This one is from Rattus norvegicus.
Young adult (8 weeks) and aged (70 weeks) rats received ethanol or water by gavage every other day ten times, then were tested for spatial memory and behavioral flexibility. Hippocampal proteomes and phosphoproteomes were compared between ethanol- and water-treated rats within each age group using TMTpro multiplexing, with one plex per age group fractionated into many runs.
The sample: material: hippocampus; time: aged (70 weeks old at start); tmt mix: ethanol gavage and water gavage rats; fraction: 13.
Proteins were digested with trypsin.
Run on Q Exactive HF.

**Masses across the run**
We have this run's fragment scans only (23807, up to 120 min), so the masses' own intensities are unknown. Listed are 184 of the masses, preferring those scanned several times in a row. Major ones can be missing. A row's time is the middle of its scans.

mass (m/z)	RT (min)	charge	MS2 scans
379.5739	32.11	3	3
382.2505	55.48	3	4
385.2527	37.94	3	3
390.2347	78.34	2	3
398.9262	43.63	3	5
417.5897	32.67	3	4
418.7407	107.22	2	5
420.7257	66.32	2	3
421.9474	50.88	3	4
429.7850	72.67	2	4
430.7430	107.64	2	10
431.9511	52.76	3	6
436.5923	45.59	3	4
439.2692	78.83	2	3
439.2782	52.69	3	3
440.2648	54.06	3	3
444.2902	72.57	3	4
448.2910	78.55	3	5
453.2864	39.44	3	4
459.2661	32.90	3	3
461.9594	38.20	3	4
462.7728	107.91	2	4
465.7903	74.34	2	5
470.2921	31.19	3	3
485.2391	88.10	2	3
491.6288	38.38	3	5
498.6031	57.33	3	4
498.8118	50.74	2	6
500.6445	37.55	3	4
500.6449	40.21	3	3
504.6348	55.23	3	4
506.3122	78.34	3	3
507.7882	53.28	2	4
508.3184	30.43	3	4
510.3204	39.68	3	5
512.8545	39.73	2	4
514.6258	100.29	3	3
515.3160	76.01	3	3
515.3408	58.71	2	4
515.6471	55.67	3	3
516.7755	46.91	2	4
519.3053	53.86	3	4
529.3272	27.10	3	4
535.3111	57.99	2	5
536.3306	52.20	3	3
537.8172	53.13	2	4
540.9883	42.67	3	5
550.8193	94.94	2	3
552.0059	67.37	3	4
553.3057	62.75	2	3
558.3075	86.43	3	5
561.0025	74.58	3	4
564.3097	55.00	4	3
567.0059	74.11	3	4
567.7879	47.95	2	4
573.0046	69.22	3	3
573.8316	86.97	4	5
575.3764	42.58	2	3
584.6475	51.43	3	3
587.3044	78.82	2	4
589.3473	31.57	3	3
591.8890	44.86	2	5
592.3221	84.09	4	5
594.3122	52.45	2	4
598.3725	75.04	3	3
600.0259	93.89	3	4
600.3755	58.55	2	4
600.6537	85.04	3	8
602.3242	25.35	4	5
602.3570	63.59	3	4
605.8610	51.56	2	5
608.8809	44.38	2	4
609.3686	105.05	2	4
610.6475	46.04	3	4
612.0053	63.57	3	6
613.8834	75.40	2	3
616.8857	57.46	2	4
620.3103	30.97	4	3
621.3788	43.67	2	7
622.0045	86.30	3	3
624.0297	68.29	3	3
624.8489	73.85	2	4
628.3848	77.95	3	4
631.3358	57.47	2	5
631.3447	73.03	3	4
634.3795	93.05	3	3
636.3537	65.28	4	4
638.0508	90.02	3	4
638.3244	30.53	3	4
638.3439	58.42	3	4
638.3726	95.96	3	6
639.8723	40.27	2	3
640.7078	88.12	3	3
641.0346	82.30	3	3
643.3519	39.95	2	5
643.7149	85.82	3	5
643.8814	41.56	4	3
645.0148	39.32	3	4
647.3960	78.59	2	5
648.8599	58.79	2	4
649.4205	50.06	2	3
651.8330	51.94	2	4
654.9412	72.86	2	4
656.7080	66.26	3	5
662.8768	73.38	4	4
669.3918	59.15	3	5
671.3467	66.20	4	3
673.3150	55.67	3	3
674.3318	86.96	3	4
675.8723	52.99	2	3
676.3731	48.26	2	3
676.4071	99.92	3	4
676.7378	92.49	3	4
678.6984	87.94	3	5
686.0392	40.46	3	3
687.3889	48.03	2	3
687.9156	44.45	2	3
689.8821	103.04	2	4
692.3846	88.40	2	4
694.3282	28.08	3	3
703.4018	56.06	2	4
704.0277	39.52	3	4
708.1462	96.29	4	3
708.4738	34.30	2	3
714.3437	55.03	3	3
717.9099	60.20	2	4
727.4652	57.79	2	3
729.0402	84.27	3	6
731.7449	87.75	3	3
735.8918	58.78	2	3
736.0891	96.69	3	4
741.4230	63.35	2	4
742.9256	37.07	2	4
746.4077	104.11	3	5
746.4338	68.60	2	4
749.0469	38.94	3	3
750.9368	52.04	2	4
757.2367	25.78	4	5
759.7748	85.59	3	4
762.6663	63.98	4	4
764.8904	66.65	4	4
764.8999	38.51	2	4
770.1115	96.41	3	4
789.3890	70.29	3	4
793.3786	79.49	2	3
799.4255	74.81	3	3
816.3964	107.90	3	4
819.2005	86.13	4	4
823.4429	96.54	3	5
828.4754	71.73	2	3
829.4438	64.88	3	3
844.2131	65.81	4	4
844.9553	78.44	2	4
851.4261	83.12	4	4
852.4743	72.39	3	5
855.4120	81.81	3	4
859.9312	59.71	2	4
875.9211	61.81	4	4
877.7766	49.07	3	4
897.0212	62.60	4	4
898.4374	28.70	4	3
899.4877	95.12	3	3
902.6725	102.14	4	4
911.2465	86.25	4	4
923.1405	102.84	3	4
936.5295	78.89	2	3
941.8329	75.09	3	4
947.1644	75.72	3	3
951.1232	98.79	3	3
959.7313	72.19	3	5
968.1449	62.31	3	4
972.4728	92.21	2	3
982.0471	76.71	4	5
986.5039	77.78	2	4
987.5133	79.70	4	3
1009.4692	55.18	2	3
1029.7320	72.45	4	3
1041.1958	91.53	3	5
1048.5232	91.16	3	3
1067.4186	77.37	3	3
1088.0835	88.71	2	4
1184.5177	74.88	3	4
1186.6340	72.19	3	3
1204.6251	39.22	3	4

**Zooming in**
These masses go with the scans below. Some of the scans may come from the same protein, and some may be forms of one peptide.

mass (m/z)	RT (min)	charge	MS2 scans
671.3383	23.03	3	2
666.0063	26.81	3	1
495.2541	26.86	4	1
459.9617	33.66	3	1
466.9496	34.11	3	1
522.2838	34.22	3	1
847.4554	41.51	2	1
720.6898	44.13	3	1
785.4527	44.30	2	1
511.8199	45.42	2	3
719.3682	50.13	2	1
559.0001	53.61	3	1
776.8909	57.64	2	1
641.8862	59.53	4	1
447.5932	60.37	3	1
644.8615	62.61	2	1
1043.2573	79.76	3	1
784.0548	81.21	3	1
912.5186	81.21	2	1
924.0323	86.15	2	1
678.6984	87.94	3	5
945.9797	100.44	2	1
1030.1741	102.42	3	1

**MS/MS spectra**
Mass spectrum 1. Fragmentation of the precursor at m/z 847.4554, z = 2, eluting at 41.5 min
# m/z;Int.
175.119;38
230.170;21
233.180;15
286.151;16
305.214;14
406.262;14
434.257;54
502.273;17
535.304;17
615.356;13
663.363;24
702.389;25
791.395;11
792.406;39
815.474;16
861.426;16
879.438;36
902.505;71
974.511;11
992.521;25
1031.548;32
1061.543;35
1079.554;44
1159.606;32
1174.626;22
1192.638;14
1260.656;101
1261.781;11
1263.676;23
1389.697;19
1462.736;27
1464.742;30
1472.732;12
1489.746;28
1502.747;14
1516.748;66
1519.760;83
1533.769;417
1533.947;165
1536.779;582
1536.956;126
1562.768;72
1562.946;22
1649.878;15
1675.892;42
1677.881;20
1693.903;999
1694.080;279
Fragment matches: 175.12: y1 +R | 502.27: y4 +AQQ | 615.36: y5 +L | 702.39: y6 +S | 815.47: y7 +L | 902.51: y8 +S | 1031.55: y9 +E | 1159.61: y10 +Q | 1260.66: y11 +T | 434.26: b1 +(tmtpro)-E | 535.30: b2 +T | 663.36: b3 +Q | 792.41: b4 +E | 879.44: b5 +S | 992.52: b6 +L | 1079.55: b7 +S | 1192.64: b8 +L | 1263.68: b9 +A | 286.15: y2-NH3 | 861.43: b5-H2O | 974.51: b6-H2O | 1061.54: b7-H2O | 1174.63: b8-H2O | 406.26: a1 | 1693.90: precursor | 305.21: cleaved tag
Best candidate: (tmtpro)-ETQESLSLAQQR, probability 0.99
From: PTPRF interacting protein alpha 2 (Ppfia2, A0A8I6AM56)

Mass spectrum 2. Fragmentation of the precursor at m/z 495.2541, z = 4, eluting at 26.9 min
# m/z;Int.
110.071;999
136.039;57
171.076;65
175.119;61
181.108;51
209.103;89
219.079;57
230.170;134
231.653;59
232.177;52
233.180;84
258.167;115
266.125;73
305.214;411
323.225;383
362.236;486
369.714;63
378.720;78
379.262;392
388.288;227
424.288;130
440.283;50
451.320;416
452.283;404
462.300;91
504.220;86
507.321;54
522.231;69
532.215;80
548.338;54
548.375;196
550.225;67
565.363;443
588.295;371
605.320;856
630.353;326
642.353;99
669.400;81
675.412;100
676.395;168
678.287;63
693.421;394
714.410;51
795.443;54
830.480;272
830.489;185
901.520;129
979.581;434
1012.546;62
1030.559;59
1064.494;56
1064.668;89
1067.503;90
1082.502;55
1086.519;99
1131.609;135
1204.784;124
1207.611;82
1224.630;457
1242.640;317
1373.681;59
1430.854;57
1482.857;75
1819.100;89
Fragment matches: 451.32: y1 +K(tmtpro) | 565.36: y2 +N | 693.42: y3 +Q | 830.48: y4 +H | 901.52: y5 +A | 1030.56: y6 +E | 1131.61: y7 +T | 1242.64: y8 +E(-h2o) | 1373.68: y9 +M | 362.24: b1 +(tmtpro)-G | 605.32: b3 +QD | 548.34: y2-NH3 | 675.41: y3-H2O | 676.40: y3-NH3 | 1012.55: y6-H2O | 1224.63: y8-H2O | 588.30: b3-NH3 | 462.30: a2 | 181.11: int AH-CO | 209.10: int AH | 266.13: int HQ | 110.07: immonium H | 305.21: cleaved tag
Best candidate: (tmtpro)-GQDME(-h2o)TEAHQNK(tmtpro), probability 0.65 / (tmtpro)-GQDMET(-h2o)EAHQNK(tmtpro), probability 0.20
The peaks do not settle the modification site.
From: Transmembrane emp24 domain-containing protein 2 (Tmed2, Q63524)

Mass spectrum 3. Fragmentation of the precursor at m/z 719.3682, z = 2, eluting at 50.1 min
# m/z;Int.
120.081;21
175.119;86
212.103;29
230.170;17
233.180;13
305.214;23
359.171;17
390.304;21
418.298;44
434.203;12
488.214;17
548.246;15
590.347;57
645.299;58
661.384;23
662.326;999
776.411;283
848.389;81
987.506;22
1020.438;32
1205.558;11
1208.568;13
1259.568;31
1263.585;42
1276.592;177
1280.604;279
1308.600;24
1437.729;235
Fragment matches: 175.12: y1 +R | 662.33: y5 | 848.39: y7 +AD | 1020.44: y9 +GD | 418.30: b1 +(tmtpro)-L | 590.35: b3 +GD | 661.38: b4 +A | 776.41: b5 +D | 987.51: b7 +PN | 434.20: y3-NH3 | 548.25: y4-NH3 | 645.30: y5-NH3 | 390.30: a1 | 1437.73: precursor | 212.10: int PN | 359.17: int PNF | 488.21: int PNFE | 120.08: immonium F | 305.21: cleaved tag
Best candidate: (tmtpro)-LGDADPNFER, probability 0.99
From: Serine/threonine-protein kinase SIK3 (Sik3, M0RD40)

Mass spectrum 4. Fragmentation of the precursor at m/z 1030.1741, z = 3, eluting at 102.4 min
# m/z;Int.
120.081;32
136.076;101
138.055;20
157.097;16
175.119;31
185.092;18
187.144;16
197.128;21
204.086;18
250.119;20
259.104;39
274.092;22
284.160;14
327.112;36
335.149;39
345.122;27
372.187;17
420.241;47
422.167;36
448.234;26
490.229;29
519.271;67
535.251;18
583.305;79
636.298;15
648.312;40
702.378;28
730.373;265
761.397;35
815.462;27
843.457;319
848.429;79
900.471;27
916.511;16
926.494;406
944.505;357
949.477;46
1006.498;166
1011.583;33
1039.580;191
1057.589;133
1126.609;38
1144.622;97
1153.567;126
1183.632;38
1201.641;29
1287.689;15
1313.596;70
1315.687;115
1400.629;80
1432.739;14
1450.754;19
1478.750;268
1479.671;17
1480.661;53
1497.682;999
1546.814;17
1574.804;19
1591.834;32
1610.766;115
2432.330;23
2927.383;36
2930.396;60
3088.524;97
Fragment matches: 175.12: y1 +R | 335.15: y2 +C(cam) | 448.23: y3 +L | 519.27: y4 +A | 648.31: y5 +E | 761.40: y6 +L | 848.43: y7 +S | 949.48: y8 +T | 1006.50: y9 +G | 1153.57: y10 +F | 1313.60: y11 +C(cam) | 1400.63: y12 +S | 1497.68: y13 +P | 1610.77: y14 +L | 420.24: b1 +(tmtpro)-D | 583.31: b2 +Y | 730.37: b3 +F | 843.46: b4 +L | 944.51: b5 +T | 1057.59: b6 +I | 1144.62: b7 +S | 1201.64: b8 +G | 1315.69: b9 +N | 1478.75: b10 +Y | 1591.83: b11 +L | 1479.67: y13-H2O | 1480.66: y13-NH3 | 926.49: b5-H2O | 1039.58: b6-H2O | 1126.61: b7-H2O | 1183.63: b8-H2O | 1574.80: b11-NH3 | 702.38: a3 | 815.46: a4 | 916.51: a5 | 1287.69: a9 | 1450.75: a10 | 3088.52: precursor | 157.10: int PS-CO | 185.09: int PS | 259.10: int SGN | 327.11: int PSC(cam)-H2O | 345.12: int PSC(cam) | 372.19: int ISGN | 422.17: int SGNY | 120.08: immonium F | 136.08: immonium Y
Best candidate: (tmtpro)-DYFLTISGNYLPSC(cam)FGTSLEALC(cam)R, probability 0.99
From: Inositol polyphosphate 5-phosphatase OCRL (Ocrl, D3ZGS3)

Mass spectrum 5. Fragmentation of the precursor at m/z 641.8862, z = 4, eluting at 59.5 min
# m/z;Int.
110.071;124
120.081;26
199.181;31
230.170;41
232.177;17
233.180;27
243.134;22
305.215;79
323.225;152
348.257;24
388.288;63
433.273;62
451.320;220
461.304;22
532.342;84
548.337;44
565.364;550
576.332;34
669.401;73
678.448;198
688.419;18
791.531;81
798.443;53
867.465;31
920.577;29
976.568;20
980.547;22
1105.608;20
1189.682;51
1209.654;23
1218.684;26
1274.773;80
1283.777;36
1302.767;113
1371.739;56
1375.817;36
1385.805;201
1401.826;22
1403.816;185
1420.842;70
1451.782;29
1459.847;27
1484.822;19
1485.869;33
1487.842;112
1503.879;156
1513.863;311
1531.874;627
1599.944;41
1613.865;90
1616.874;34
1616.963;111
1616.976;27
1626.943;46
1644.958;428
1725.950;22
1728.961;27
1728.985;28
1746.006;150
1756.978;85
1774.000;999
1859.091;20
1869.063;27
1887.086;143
Fragment matches: none made
Best candidate: no confident match

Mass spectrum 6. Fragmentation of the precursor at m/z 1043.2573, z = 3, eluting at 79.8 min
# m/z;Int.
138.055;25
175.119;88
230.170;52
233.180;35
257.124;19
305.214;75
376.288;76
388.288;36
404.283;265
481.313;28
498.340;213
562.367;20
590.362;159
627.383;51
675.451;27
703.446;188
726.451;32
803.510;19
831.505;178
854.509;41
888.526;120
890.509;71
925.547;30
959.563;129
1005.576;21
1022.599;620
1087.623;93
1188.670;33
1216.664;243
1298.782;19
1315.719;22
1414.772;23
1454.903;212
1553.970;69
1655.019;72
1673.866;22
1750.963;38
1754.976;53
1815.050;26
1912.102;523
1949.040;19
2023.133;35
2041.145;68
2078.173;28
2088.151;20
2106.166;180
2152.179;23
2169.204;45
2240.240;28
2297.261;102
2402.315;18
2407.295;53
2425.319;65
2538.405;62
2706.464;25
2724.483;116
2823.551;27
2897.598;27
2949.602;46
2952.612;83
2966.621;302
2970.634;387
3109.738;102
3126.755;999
Fragment matches: 175.12: y1 +R | 498.34: y4 +PLL | 627.38: y5 +E | 726.45: y6 +V | 854.51: y7 +Q | 925.55: y8 +A | 1022.60: y9 +P | 1454.90: y10 +K(tmtpro) | 1553.97: y11 +V | 1655.02: y12 +T | 1815.05: y13 +C(cam) | 1912.10: y14 +P | 2041.15: y15 +E | 2169.20: y16 +Q | 2240.24: y17 +A | 2297.26: y18 +G | 2425.32: y19 +Q | 2538.41: y20 +L | 2724.48: y21 +W | 404.28: b1 +(tmtpro)-V | 590.36: b2 +W | 703.45: b3 +L | 831.51: b4 +Q | 888.53: b5 +G | 959.56: b6 +A | 1087.62: b7 +Q | 1216.66: b8 +E | 1673.87: b12 | 2106.17: b13 +K(tmtpro) | 2402.32: b16 +PAQ | 1315.72: b18^2+ +VE | 481.31: y4-NH3 | 1005.58: y9-NH3 | 2023.13: y15-H2O | 2152.18: y16-NH3 | 2407.30: y19-H2O | 2706.46: y21-H2O | 2088.15: b13-H2O | 2823.55: b20-NH3 | 376.29: a1 | 562.37: a2 | 675.45: a3 | 803.51: a4 | 1188.67: a8 | 2078.17: a13 | 257.12: int QGA | 890.51: int PC(cam)TVK(tmtpro) | 305.21: cleaved tag
Best candidate: (tmtpro)-VWLQGAQEPC(cam)TVK(tmtpro)PAQVEPLLR, probability 0.99
From: Nicotinate phosphoribosyltransferase (Naprt, Q6XQN1)

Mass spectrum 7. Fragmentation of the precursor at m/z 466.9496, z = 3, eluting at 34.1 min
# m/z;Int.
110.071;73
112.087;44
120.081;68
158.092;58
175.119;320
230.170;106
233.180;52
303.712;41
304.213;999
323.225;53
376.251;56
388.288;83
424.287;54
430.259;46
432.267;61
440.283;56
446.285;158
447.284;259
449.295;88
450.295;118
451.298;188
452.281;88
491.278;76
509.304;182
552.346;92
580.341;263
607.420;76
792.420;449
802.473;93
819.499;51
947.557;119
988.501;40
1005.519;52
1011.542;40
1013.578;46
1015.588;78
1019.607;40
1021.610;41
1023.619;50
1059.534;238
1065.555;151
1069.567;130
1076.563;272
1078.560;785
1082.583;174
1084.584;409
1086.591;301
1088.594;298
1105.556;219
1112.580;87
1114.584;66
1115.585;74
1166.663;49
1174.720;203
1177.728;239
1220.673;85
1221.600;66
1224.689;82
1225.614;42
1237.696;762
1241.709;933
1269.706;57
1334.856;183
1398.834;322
Fragment matches: 175.12: y1 +R | 607.42: y2 +K(tmtpro) | 304.21: y2^2+ | 819.50: y4 +PD | 947.56: y6 +GA | 452.28: b1 +(tmtpro)-F | 509.30: b2 +G | 580.34: b3 +A | 792.42: b5 +PD | 158.09: y1-NH3 | 802.47: y4-NH3 | 424.29: a1 | 552.35: a3 | 1398.83: precursor | 112.09: immonium R-NH3 | 120.08: immonium F
Best candidate: (tmtpro)-FGAPDK(tmtpro)R, probability 0.90
From: Protein PRRC2A (Prrc2a, Q6MG48)

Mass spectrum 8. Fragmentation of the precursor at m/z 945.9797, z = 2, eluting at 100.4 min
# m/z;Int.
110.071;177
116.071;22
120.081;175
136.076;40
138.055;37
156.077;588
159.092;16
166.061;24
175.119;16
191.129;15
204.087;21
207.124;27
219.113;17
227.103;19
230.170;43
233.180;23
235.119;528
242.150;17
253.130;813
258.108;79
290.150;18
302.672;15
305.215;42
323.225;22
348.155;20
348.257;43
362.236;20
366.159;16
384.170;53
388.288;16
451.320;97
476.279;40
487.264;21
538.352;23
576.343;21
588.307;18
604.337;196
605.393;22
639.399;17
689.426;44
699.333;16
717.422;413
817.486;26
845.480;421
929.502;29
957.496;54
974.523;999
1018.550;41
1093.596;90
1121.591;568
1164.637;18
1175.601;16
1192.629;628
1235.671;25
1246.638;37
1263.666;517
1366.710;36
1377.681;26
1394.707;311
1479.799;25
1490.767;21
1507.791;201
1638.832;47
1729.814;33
Fragment matches: 156.08: y1 +H | 253.13: y2 +P | 384.17: y3 +M | 699.33: y6 +AML | 362.24: b1 +(tmtpro)-G | 476.28: b2 +N | 604.34: b3 +Q | 717.42: b4 +L | 845.48: b5 +Q | 974.52: b6 +E | 1121.59: b7 +F | 1192.63: b8 +A | 1263.67: b9 +A | 1394.71: b10 +M | 1507.79: b11 +L | 1638.83: b12 +M | 235.12: y2-H2O | 366.16: y3-H2O | 957.50: b6-NH3 | 1175.60: b8-NH3 | 1246.64: b9-NH3 | 1377.68: b10-NH3 | 1490.77: b11-NH3 | 576.34: a3 | 689.43: a4 | 817.49: a5 | 1093.60: a7 | 1164.64: a8 | 1235.67: a9 | 1366.71: a10 | 1479.80: a11 | 219.11: int FA | 242.15: int QL | 258.11: int QE | 290.15: int FAA | 348.16: int EFA | 110.07: immonium H | 120.08: immonium F | 305.22: cleaved tag
Best candidate: (tmtpro)-GNQLQEFAAMLMPH, probability 0.99
From: COP9 signalosome complex subunit 4 (Cops4, Q68FS2)

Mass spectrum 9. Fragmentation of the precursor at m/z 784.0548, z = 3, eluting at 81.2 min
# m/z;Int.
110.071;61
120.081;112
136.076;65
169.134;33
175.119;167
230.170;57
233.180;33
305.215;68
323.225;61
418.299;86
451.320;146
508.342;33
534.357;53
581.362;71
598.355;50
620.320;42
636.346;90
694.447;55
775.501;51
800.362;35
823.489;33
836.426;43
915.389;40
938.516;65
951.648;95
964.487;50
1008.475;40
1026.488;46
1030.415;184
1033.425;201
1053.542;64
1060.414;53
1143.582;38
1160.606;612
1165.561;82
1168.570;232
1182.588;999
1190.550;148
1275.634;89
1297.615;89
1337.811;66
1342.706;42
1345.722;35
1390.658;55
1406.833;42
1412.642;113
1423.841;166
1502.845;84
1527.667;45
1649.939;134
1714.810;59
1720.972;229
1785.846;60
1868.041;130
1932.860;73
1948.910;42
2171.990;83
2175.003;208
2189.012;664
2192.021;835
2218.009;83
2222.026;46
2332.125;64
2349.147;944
Fragment matches: 175.12: y1 +R | 636.35: y5 | 836.43: y7 +AE | 964.49: y8 +Q | 1160.61: y10 +PV | 1297.62: y11 +D(na) | 1412.64: y12 +D | 1527.67: y13 +D | 1932.86: y16 +YLE | 418.30: b1 +(tmtpro)-L | 581.36: b2 +Y | 694.45: b3 +L | 823.49: b4 +E | 938.52: b5 +D | 1053.54: b6 +D | 1190.55: b7 +D(na) | 1714.81: b12 | 1785.85: b13 +A | 1948.91: b14 +Y | 1143.58: y10-NH3 | 136.08: immonium Y | 305.22: cleaved tag
Best candidate: (tmtpro)-LYLEDDDPVQAEAYINR and a sodium ion in place of a proton (+21.982 Da), position not fixed by the fragments, probability 0.90
From: COP9 signalosome complex subunit 4 (Cops4, Q68FS2)

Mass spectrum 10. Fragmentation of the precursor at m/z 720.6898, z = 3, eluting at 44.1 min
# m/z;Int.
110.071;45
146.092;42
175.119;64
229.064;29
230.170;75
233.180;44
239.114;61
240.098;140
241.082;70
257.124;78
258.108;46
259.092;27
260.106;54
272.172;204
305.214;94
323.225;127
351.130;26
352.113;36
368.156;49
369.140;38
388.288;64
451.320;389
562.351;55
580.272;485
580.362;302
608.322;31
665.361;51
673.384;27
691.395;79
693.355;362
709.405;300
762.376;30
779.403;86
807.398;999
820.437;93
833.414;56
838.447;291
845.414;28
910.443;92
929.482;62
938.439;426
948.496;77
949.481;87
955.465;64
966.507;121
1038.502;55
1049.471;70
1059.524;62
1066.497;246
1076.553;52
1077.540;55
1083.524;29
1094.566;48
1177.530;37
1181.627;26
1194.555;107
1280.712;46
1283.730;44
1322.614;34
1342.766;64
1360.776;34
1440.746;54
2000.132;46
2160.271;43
Fragment matches: 451.32: y1 +K(tmtpro) | 580.36: y2 +E | 709.41: y3 +E | 838.45: y4 +E | 966.51: y5 +Q | 1094.57: y6 +Q | 580.27: b2 +(tmtpro)-C(cam)D | 693.36: b3 +L | 807.40: b4 +N | 938.44: b5 +M | 1066.50: b6 +Q | 1194.56: b7 +Q | 1322.61: b8 +Q | 562.35: y2-H2O | 691.40: y3-H2O | 820.44: y4-H2O | 948.50: y5-H2O | 949.48: y5-NH3 | 1076.55: y6-H2O | 1077.54: y6-NH3 | 1049.47: b6-NH3 | 1177.53: b7-NH3 | 665.36: a3 | 779.40: a4 | 910.44: a5 | 1038.50: a6 | 240.10: int QE-H2O | 241.08: int EE-H2O | 257.12: int QQ | 258.11: int QE | 259.09: int EE | 260.11: int MQ | 305.21: cleaved tag
Best candidate: (tmtpro)-C(cam)DLNMQQQEEEK(tmtpro), probability 0.99
From: Ribosomal protein S6 kinase related (Bltp2, F1LSX1)

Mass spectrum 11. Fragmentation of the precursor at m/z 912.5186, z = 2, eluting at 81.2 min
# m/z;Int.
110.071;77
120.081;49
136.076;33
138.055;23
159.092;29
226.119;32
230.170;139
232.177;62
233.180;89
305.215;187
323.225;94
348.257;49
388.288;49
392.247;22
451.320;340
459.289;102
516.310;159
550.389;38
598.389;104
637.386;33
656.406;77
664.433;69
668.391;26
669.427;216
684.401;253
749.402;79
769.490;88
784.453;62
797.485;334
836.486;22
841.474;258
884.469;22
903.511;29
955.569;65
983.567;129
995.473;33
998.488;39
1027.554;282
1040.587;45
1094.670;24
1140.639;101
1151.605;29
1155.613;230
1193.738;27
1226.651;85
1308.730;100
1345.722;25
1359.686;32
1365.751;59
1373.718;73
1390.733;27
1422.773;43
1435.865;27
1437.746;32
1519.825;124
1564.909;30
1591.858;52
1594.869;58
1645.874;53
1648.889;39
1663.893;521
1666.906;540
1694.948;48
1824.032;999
Fragment matches: 451.32: y1 +K(tmtpro) | 598.39: y2 +F | 669.43: y3 +A | 784.45: y4 +D | 841.47: y5 +G | 1027.55: y6 +W | 1140.64: y7 +L | 1308.73: y9 +PA | 1365.75: y10 +G | 1422.77: y11 +G | 459.29: b2 +(tmtpro)-PG | 516.31: b3 +G | 684.40: b5 +PA | 797.49: b6 +L | 983.57: b7 +W | 1040.59: b8 +G | 1155.61: b9 +D | 1226.65: b10 +A | 1373.72: b11 +F | 656.41: a5 | 769.49: a6 | 955.57: a7 | 1345.72: a11 | 903.51: precursor-H2O^2+ | 1824.03: precursor | 226.12: int GPA | 120.08: immonium F | 159.09: immonium W | 305.22: cleaved tag
Best candidate: (tmtpro)-PGGPALWGDAFK(tmtpro), probability 0.99
From: Nipsnap homolog 3A (C. elegans) (Nipsnap3b, A0A8I6G695)

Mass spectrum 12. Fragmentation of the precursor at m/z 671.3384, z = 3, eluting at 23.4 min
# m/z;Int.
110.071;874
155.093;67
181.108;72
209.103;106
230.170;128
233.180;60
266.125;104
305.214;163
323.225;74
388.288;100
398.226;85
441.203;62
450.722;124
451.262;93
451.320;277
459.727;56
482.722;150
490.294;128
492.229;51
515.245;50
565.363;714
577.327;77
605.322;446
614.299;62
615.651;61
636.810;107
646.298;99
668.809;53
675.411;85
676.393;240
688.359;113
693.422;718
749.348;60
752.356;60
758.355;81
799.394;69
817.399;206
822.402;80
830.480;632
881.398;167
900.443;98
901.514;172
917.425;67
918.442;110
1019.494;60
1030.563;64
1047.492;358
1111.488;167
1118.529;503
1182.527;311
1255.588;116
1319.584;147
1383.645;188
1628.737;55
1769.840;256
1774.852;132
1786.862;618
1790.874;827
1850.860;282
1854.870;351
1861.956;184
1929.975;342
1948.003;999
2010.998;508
Fragment matches: 451.32: y1 +K(tmtpro) | 565.36: y2 +N | 693.42: y3 +Q | 830.48: y4 +H | 901.51: y5 +A | 451.26: y5^2+ | 1030.56: y6 +E | 490.29: b2 +(tmtpro)-GQ | 605.32: b3 +D | 752.36: b4 +M(ox) | 881.40: b5 +E | 1111.49: b7 +TE | 1182.53: b8 +A | 1319.58: b9 +H | 675.41: y3-H2O | 676.39: y3-NH3 | 688.36: b4-CH4SO | 817.40: b5-CH4SO | 918.44: b6-CH4SO | 1047.49: b7-CH4SO | 1118.53: b8-CH4SO | 1255.59: b9-CH4SO | 1383.65: b10-CH4SO | 577.33: a3 | 110.07: immonium H | 305.21: cleaved tag
Best candidate: (tmtpro)-GQDM(ox)ETEAHQNK(tmtpro), probability 0.99
From: Transmembrane emp24 domain-containing protein 2 (Tmed2, Q63524)

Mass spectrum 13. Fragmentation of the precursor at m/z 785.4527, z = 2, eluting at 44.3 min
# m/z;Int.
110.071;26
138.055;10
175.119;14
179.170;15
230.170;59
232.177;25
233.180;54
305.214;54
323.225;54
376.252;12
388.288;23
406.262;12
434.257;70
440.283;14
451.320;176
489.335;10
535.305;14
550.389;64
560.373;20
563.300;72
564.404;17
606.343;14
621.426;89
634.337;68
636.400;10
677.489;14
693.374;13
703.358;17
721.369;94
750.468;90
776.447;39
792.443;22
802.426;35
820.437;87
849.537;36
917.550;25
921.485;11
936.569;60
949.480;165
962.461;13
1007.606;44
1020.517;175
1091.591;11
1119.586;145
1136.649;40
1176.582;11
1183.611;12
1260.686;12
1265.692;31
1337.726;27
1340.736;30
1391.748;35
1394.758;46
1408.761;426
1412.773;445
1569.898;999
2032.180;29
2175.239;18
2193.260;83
Fragment matches: 451.32: y1 +K(tmtpro) | 550.39: y2 +V | 621.43: y3 +A | 750.47: y4 +E | 849.54: y5 +V | 936.57: y6 +S | 1007.61: y7 +A | 1136.65: y8 +E | 434.26: b1 +(tmtpro)-E | 563.30: b2 +E | 634.34: b3 +A | 721.37: b4 +S | 820.44: b5 +V | 949.48: b6 +E | 1020.52: b7 +A | 1119.59: b8 +V | 703.36: b4-H2O | 802.43: b5-H2O | 406.26: a1 | 535.31: a2 | 606.34: a3 | 693.37: a4 | 792.44: a5 | 921.49: a6 | 1091.59: a8 | 776.45: precursor-H2O^2+ | 1569.90: precursor | 305.21: cleaved tag
Best candidate: (tmtpro)-EEASVEAVK(tmtpro), probability 0.99
From: G-protein coupled receptor-associated sorting protein 1 (Gprasp1, Q920R4)

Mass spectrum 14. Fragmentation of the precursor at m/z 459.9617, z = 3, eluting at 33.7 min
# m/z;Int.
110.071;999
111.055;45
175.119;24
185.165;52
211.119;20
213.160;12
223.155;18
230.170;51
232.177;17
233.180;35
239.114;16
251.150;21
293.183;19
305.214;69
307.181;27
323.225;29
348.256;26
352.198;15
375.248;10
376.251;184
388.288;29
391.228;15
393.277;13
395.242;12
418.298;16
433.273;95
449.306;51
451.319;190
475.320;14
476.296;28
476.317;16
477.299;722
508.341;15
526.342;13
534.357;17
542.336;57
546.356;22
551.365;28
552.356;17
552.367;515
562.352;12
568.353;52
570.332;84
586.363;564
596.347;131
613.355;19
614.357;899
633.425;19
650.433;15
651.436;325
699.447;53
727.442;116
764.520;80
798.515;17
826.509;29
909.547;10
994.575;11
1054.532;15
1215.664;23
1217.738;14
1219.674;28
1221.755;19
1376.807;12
Fragment matches: 451.32: y1 +K(tmtpro) | 552.37: y2 +T | 651.44: y3 +V | 764.52: y4 +L | 376.25: b1 +(tmtpro)-A | 477.30: b2 +T | 614.36: b3 +H | 727.44: b4 +L | 826.51: b5 +V | 534.36: y2-H2O | 633.43: y3-H2O | 596.35: b3-H2O | 909.55: b6-H2O | 348.26: a1 | 449.31: a2 | 586.36: a3 | 699.45: a4 | 798.52: a5 | 185.17: int LV-CO | 211.12: int TH-CO | 213.16: int LV | 223.16: int HL-CO | 239.11: int TH | 251.15: int HL | 352.20: int THL | 110.07: immonium H | 305.21: cleaved tag
Best candidate: (tmtpro)-ATHLVTK(tmtpro), probability 0.99
From: Serine/threonine-protein kinase SIK3 (Sik3, M0RD40)

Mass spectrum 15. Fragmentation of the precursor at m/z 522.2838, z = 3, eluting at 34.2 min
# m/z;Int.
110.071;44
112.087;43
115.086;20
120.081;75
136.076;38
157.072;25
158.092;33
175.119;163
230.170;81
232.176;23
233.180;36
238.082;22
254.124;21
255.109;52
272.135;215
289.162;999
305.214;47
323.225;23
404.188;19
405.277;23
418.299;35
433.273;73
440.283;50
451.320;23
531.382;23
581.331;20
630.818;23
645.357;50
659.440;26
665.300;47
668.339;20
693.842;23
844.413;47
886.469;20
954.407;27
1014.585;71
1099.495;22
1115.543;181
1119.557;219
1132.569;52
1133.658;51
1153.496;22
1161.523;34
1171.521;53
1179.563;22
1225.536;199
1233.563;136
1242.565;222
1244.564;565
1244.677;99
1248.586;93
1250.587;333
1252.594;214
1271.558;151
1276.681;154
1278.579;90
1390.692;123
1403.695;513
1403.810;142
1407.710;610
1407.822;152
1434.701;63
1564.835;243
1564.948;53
Fragment matches: 175.12: y1 +R | 289.16: y2 +N | 1132.57: y6 | 433.27: b1 +(tmtpro)-Q | 1276.68: b5 | 158.09: y1-NH3 | 272.14: y2-NH3 | 1115.54: y6-NH3 | 405.28: a1 | 1564.84: precursor | 844.41: int MEE(na)K(tmtpro) | 112.09: immonium R-NH3 | 305.21: cleaved tag
Best candidate: (tmtpro)-QMEEK(tmtpro)NR plus a sodium ion in place of a proton (+21.982 Da), site not determined, probability 0.85
From: PTPRF interacting protein alpha 2 (Ppfia2, A0A8I6AM56)

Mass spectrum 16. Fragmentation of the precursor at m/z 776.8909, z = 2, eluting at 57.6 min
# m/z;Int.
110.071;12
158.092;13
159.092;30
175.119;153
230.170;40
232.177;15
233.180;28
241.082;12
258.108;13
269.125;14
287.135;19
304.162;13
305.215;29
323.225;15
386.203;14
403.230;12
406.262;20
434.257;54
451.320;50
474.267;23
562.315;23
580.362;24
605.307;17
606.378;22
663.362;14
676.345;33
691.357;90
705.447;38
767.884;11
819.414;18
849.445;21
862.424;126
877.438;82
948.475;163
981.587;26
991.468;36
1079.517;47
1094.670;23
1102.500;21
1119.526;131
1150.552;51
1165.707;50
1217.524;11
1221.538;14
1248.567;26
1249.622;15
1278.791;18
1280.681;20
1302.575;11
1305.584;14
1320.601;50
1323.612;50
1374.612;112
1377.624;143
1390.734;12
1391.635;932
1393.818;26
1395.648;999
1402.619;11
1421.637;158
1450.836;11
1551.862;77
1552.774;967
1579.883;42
Fragment matches: 175.12: y1 +R | 304.16: y2 +E | 403.23: y3 +V | 474.27: y4 +A | 605.31: y5 +M | 676.35: y6 +A | 862.42: y7 +W | 991.47: y8 +E | 1119.53: y9 +Q | 434.26: b1 +(tmtpro)-E | 562.32: b2 +Q | 691.36: b3 +E | 877.44: b4 +W | 948.48: b5 +A | 1079.52: b6 +M | 1150.55: b7 +A | 1249.62: b8 +V | 158.09: y1-NH3 | 287.14: y2-NH3 | 386.20: y3-NH3 | 1102.50: y9-NH3 | 406.26: a1 | 663.36: a3 | 849.45: a4 | 767.88: precursor-H2O^2+ | 1552.77: precursor | 159.09: immonium W | 305.22: cleaved tag
Best candidate: (tmtpro)-EQEWAMAVER, probability 0.99
From: Inositol polyphosphate 5-phosphatase OCRL (Ocrl, D3ZGS3)

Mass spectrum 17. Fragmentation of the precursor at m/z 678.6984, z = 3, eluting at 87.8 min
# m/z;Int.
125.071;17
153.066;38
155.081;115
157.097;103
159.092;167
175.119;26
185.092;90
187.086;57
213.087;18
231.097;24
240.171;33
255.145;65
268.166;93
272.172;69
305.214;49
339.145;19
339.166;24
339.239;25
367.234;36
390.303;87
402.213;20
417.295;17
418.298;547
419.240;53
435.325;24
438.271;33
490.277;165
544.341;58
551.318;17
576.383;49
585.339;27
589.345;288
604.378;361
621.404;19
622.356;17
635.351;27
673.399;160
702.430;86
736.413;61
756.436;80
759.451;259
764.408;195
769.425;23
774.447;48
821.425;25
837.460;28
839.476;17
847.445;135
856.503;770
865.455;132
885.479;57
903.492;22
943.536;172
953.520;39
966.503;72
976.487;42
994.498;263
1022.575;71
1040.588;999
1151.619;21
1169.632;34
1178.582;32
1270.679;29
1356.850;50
Fragment matches: 175.12: y1 +R | 272.17: y2 +P | 419.24: y3 +F | 490.28: y4 +A | 589.35: y5 +V | 702.43: y6 +I | 759.45: y7 +G | 856.50: y8 +P | 943.54: y9 +S | 1040.59: y10 +P | 1169.63: y11 +E | 1270.68: y12 +T | 418.30: b1 +(tmtpro)-I | 604.38: b2 +W | 764.41: b3 +C(cam) | 865.46: b4 +T | 994.50: b5 +E | 1178.58: b7 +PS | 255.15: y2-NH3 | 402.21: y3-NH3 | 839.48: y8-NH3 | 1022.58: y10-H2O | 1151.62: y11-H2O | 847.45: b4-H2O | 976.49: b5-H2O | 390.30: a1 | 576.38: a2 | 736.41: a3 | 837.46: a4 | 966.50: a5 | 155.08: int PG | 157.10: int PS-CO | 185.09: int PS | 213.09: int TE-H2O | 231.10: int TE | 268.17: int PGI | 339.17: int PSPG | 367.23: int PGIV | 438.27: int PGIVA | 551.32: int PSPGIV | 585.34: int PGIVAF | 159.09: immonium W | 305.21: cleaved tag
Best candidate: (tmtpro)-IWC(cam)TEPSPGIVAFPR, probability 0.99
From: BDNF/NT-3 growth factors receptor (Ntrk2, Q63604)

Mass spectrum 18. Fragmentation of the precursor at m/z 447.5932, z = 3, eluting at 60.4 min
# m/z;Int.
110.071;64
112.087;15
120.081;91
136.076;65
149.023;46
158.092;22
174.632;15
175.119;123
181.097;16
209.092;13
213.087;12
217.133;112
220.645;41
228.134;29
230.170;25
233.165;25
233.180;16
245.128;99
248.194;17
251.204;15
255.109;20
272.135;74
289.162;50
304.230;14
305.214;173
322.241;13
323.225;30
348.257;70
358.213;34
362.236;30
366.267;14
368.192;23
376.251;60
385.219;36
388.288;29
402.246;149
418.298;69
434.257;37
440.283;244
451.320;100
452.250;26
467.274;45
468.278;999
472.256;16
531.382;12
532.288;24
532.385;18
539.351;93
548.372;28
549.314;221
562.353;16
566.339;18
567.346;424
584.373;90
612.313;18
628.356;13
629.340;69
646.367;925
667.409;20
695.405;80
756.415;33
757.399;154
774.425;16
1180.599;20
Fragment matches: 175.12: y1 +R | 289.16: y2 +N | 402.25: y3 +L | 549.31: y4 +F | 646.37: y5 +P | 774.43: y6 +Q | 468.28: b1 +(tmtpro)-Y | 567.35: b2 +V | 695.41: b3 +Q | 158.09: y1-NH3 | 272.14: y2-NH3 | 385.22: y3-NH3 | 532.29: y4-NH3 | 629.34: y5-NH3 | 757.40: y6-NH3 | 440.28: a1 | 539.35: a2 | 667.41: a3 | 217.13: int PF-CO | 228.13: int VQ | 245.13: int PF | 358.21: int PFL | 472.26: int VQPF | 112.09: immonium R-NH3 | 120.08: immonium F | 136.08: immonium Y | 305.21: cleaved tag
Best candidate: (tmtpro)-YVQPFLNR, probability 0.99
From: GPI-anchor transamidase component PIGS (Pigs, Q5XI31)

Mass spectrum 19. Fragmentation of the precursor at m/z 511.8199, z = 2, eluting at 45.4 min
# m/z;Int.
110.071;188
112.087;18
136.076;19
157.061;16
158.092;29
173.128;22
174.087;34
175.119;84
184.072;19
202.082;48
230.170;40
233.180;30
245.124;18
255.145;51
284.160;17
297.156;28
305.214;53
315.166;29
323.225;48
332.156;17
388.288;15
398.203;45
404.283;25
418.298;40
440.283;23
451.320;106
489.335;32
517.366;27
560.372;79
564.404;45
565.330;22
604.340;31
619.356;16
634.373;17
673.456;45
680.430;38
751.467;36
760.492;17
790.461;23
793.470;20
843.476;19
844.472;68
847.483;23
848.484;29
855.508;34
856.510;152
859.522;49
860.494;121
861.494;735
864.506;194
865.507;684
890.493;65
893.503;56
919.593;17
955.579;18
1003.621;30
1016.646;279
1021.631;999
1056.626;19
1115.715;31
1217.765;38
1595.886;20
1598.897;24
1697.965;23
Fragment matches: 175.12: y1 +R | 604.34: y6 | 418.30: b1 +(tmtpro)-L | 489.34: b2 +A | 560.37: b3 +A | 673.46: b4 +L | 760.49: b5 +S | 158.09: y1-NH3 | 245.12: y2-NH3 | 332.16: y3-NH3 | 1021.63: precursor | 112.09: immonium R-NH3 | 305.21: cleaved tag
Best candidate: (tmtpro)-LAALSSR selected as M+1, probability 0.90
From: PTPRF interacting protein alpha 2 (Ppfia2, A0A8I6AM56)

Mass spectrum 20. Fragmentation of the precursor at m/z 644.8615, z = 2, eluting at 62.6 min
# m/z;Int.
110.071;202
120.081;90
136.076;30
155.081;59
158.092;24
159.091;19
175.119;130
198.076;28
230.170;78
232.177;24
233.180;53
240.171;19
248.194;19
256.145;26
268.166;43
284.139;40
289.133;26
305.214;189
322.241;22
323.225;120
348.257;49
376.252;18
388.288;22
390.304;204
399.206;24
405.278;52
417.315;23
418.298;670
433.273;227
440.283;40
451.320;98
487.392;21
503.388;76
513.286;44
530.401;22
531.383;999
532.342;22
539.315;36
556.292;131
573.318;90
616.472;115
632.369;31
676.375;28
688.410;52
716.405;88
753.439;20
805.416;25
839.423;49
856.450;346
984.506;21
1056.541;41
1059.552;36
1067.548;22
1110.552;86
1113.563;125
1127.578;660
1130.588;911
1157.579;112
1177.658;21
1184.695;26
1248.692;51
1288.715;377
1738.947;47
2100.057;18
Fragment matches: 175.12: y1 +R | 573.32: y5 | 856.45: y7 +PW | 433.27: b1 +(tmtpro)-Q | 716.41: b3 +PW | 158.09: y1-NH3 | 289.13: y2-NH3 | 556.29: y5-NH3 | 839.42: y7-NH3 | 405.28: a1 | 688.41: a3 | 1288.72: precursor | 159.09: immonium W | 305.21: cleaved tag
Best candidate: (tmtpro)-QPWPGIMR, probability 0.80
From: Propionate--CoA ligase (Acss2, A0A8I6GJ11), if the peptide is right

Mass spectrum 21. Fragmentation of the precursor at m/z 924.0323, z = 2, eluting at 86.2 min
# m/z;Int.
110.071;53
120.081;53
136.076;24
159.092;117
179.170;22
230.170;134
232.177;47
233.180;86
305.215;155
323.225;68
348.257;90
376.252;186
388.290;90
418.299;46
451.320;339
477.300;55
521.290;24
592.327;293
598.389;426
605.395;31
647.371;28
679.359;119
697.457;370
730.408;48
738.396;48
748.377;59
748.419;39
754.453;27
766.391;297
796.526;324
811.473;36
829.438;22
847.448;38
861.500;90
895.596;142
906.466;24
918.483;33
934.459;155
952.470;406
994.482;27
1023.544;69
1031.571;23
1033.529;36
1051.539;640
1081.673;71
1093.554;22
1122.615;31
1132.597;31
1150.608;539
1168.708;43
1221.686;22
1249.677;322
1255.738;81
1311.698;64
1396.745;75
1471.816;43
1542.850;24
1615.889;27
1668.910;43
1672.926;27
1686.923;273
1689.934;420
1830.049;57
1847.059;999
Fragment matches: 451.32: y1 +K(tmtpro) | 598.39: y2 +F | 697.46: y3 +V | 796.53: y4 +V | 895.60: y5 +V | 1081.67: y6 +W | 1168.71: y7 +S | 1255.74: y8 +S | 1471.82: y10 +TN(deam) | 376.25: b1 +(tmtpro)-A | 477.30: b2 +T | 592.33: b3 +N(deam) | 679.36: b4 +S | 766.39: b5 +S | 952.47: b6 +W | 1051.54: b7 +V | 1150.61: b8 +V | 1249.68: b9 +V | 1396.75: b10 +F | 748.38: b5-H2O | 934.46: b6-H2O | 1033.53: b7-H2O | 1132.60: b8-H2O | 348.26: a1 | 738.40: a5 | 1023.54: a7 | 1122.62: a8 | 1221.69: a9 | 1847.06: precursor | 120.08: immonium F | 159.09: immonium W | 305.22: cleaved tag
Best candidate: (tmtpro)-ATN(deam)SSWVVVFK(tmtpro), probability 0.99
From: Clathrin coat assembly protein AP180 (Snap91, Q05140)

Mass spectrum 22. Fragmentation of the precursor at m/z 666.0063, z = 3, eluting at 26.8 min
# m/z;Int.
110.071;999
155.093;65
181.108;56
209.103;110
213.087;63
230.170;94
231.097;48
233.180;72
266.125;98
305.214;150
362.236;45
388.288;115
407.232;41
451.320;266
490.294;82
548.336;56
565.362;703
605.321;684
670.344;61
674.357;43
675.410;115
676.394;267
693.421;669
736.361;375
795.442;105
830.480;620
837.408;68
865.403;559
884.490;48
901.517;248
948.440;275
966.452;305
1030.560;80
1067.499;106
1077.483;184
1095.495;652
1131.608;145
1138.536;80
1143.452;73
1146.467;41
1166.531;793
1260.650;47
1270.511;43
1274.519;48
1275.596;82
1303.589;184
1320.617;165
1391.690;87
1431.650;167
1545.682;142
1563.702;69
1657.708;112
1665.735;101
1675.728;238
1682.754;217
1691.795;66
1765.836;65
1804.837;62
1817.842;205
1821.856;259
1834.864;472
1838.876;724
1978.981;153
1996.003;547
Compared with scan 12, this peptide measures about 16.00 Da lighter. Recurring here: scan 12's b2, b3, y1, y2, y3, y4, y5 and y6. Moved by the same mass: that scan's b4 to 736.36, b5 to 865.40, b7 to 1095.50, b8 to 1166.53, b9 to 1303.59.
Fragment matches: 451.32: y1 +K(tmtpro) | 565.36: y2 +N | 693.42: y3 +Q | 830.48: y4 +H | 901.52: y5 +A | 1030.56: y6 +E | 1131.61: y7 +T | 1260.65: y8 +E | 1391.69: y9 +M | 362.24: b1 +(tmtpro)-G | 490.29: b2 +Q | 605.32: b3 +D | 736.36: b4 +M | 865.40: b5 +E | 966.45: b6 +T | 1095.50: b7 +E | 1166.53: b8 +A | 1303.59: b9 +H | 1431.65: b10 +Q | 1545.68: b11 +N | 548.34: y2-NH3 | 675.41: y3-H2O | 676.39: y3-NH3 | 407.23: y4-NH3^2+ | 884.49: y5-NH3 | 948.44: b6-H2O | 1077.48: b7-H2O | 837.41: a5 | 1067.50: a7 | 1138.54: a8 | 1275.60: a9 | 1996.00: precursor | 181.11: int AH-CO | 209.10: int AH | 213.09: int ET-H2O | 231.10: int ET | 266.13: int HQ | 110.07: immonium H | 305.21: cleaved tag
Best candidate: (tmtpro)-GQDMETEAHQNK(tmtpro), probability 0.99
From: Transmembrane emp24 domain-containing protein 2 (Tmed2, Q63524)

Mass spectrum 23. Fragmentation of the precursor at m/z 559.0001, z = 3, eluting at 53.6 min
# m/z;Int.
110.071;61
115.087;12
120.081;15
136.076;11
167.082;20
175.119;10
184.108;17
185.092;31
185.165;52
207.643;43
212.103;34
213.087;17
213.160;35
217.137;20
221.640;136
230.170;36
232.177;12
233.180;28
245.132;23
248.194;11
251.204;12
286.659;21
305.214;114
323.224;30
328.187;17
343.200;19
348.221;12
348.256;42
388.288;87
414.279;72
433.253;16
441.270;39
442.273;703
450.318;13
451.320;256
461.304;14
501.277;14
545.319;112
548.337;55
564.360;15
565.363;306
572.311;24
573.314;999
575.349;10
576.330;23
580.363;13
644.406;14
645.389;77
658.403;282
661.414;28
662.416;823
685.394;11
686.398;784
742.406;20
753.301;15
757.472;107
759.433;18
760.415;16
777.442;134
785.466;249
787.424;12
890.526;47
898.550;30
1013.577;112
Fragment matches: 451.32: y1 +K(tmtpro) | 565.36: y2 +N | 662.42: y3 +P | 777.44: y4 +D | 890.53: y5 +L | 442.27: b1 +(tmtpro)-H | 221.64: b1^2+ | 573.31: b2 +M | 686.40: b3 +L | 785.47: b4 +V | 898.55: b5 +L | 1013.58: b6 +D | 548.34: y2-NH3 | 644.41: y3-H2O | 645.39: y3-NH3 | 759.43: y4-H2O | 760.42: y4-NH3 | 414.28: a1 | 545.32: a2 | 658.40: a3 | 757.47: a4 | 184.11: int PN-CO | 185.09: int DP-CO | 185.17: int LV-CO | 212.10: int PN | 213.09: int DP | 213.16: int LV | 217.14: int ML-CO | 245.13: int ML | 328.19: int VLD | 441.27: int LVLD | 110.07: immonium H | 305.21: cleaved tag
Best candidate: (tmtpro)-HMLVLDPNK(tmtpro), probability 0.99
From: Serine/threonine-protein kinase SIK3 (Sik3, M0RD40)

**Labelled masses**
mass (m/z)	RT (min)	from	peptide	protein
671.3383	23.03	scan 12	(tmtpro)-GQDM(ox)ETEAHQNK(tmtpro)	Tmed2
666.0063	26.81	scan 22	(tmtpro)-GQDMETEAHQNK(tmtpro)	Tmed2
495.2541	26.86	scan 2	(tmtpro)-GQDME(-h2o)TEAHQNK(tmtpro) (site uncertain)	Tmed2
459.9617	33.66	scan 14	(tmtpro)-ATHLVTK(tmtpro)	Sik3
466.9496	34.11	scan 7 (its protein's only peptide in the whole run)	(tmtpro)-FGAPDK(tmtpro)R	Prrc2a (rests on one peptide)
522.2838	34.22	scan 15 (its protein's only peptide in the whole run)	(tmtpro)-QMEEK(tmtpro)NR, carrying a sodium ion in place of a proton (+21.982 Da) at an undetermined site	Ppfia2 (rests on one peptide)
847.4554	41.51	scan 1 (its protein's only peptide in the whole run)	(tmtpro)-ETQESLSLAQQR	Ppfia2 (rests on one peptide)
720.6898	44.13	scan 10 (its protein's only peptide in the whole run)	(tmtpro)-C(cam)DLNMQQQEEEK(tmtpro)	Bltp2 (rests on one peptide)
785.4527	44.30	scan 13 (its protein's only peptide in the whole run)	(tmtpro)-EEASVEAVK(tmtpro)	Gprasp1 (rests on one peptide)
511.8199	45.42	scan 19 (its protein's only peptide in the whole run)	(tmtpro)-LAALSSR selected as M+1	Ppfia2 (rests on one peptide)
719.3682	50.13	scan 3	(tmtpro)-LGDADPNFER	Sik3
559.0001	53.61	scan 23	(tmtpro)-HMLVLDPNK(tmtpro)	Sik3
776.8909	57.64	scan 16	(tmtpro)-EQEWAMAVER	Ocrl
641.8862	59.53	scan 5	no label	-
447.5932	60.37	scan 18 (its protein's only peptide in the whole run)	(tmtpro)-YVQPFLNR	Pigs (rests on one peptide)
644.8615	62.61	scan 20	(tmtpro)-QPWPGIMR (uncertain)	Acss2, if the peptide is right
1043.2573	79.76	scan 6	(tmtpro)-VWLQGAQEPC(cam)TVK(tmtpro)PAQVEPLLR	Naprt
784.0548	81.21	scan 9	(tmtpro)-LYLEDDDPVQAEAYINR and a sodium ion in place of a proton (+21.982 Da), position not fixed by the fragments	Cops4
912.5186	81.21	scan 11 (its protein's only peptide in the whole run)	(tmtpro)-PGGPALWGDAFK(tmtpro)	Nipsnap3b (rests on one peptide)
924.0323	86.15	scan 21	(tmtpro)-ATN(deam)SSWVVVFK(tmtpro)	Snap91
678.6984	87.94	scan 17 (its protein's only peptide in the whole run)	(tmtpro)-IWC(cam)TEPSPGIVAFPR	Ntrk2 (rests on one peptide)
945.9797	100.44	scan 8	(tmtpro)-GNQLQEFAAMLMPH	Cops4
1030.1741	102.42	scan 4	(tmtpro)-DYFLTISGNYLPSC(cam)FGTSLEALC(cam)R	Ocrl

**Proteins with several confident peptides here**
- Scans 1, 15 and 19: 3 peptides of PTPRF interacting protein alpha 2 (Ppfia2, A0A8I6AM56). These scans cover residues 51-62, 291-297 and 381-387 of its 1261 residues.
- Scans 3, 14 and 23: 3 peptides of Serine/threonine-protein kinase SIK3 (Sik3, M0RD40). These scans cover residues 83-89, 296-304 and 319-328 of its 1369 residues.
- Scans 4 and 16: 2 peptides of Inositol polyphosphate 5-phosphatase OCRL (Ocrl, D3ZGS3). These scans cover residues 295-304 and 667-690 of its 902 residues.
- Scans 8 and 9: 2 peptides of COP9 signalosome complex subunit 4 (Cops4, Q68FS2). These scans cover residues 154-170 and 275-288 of its 406 residues.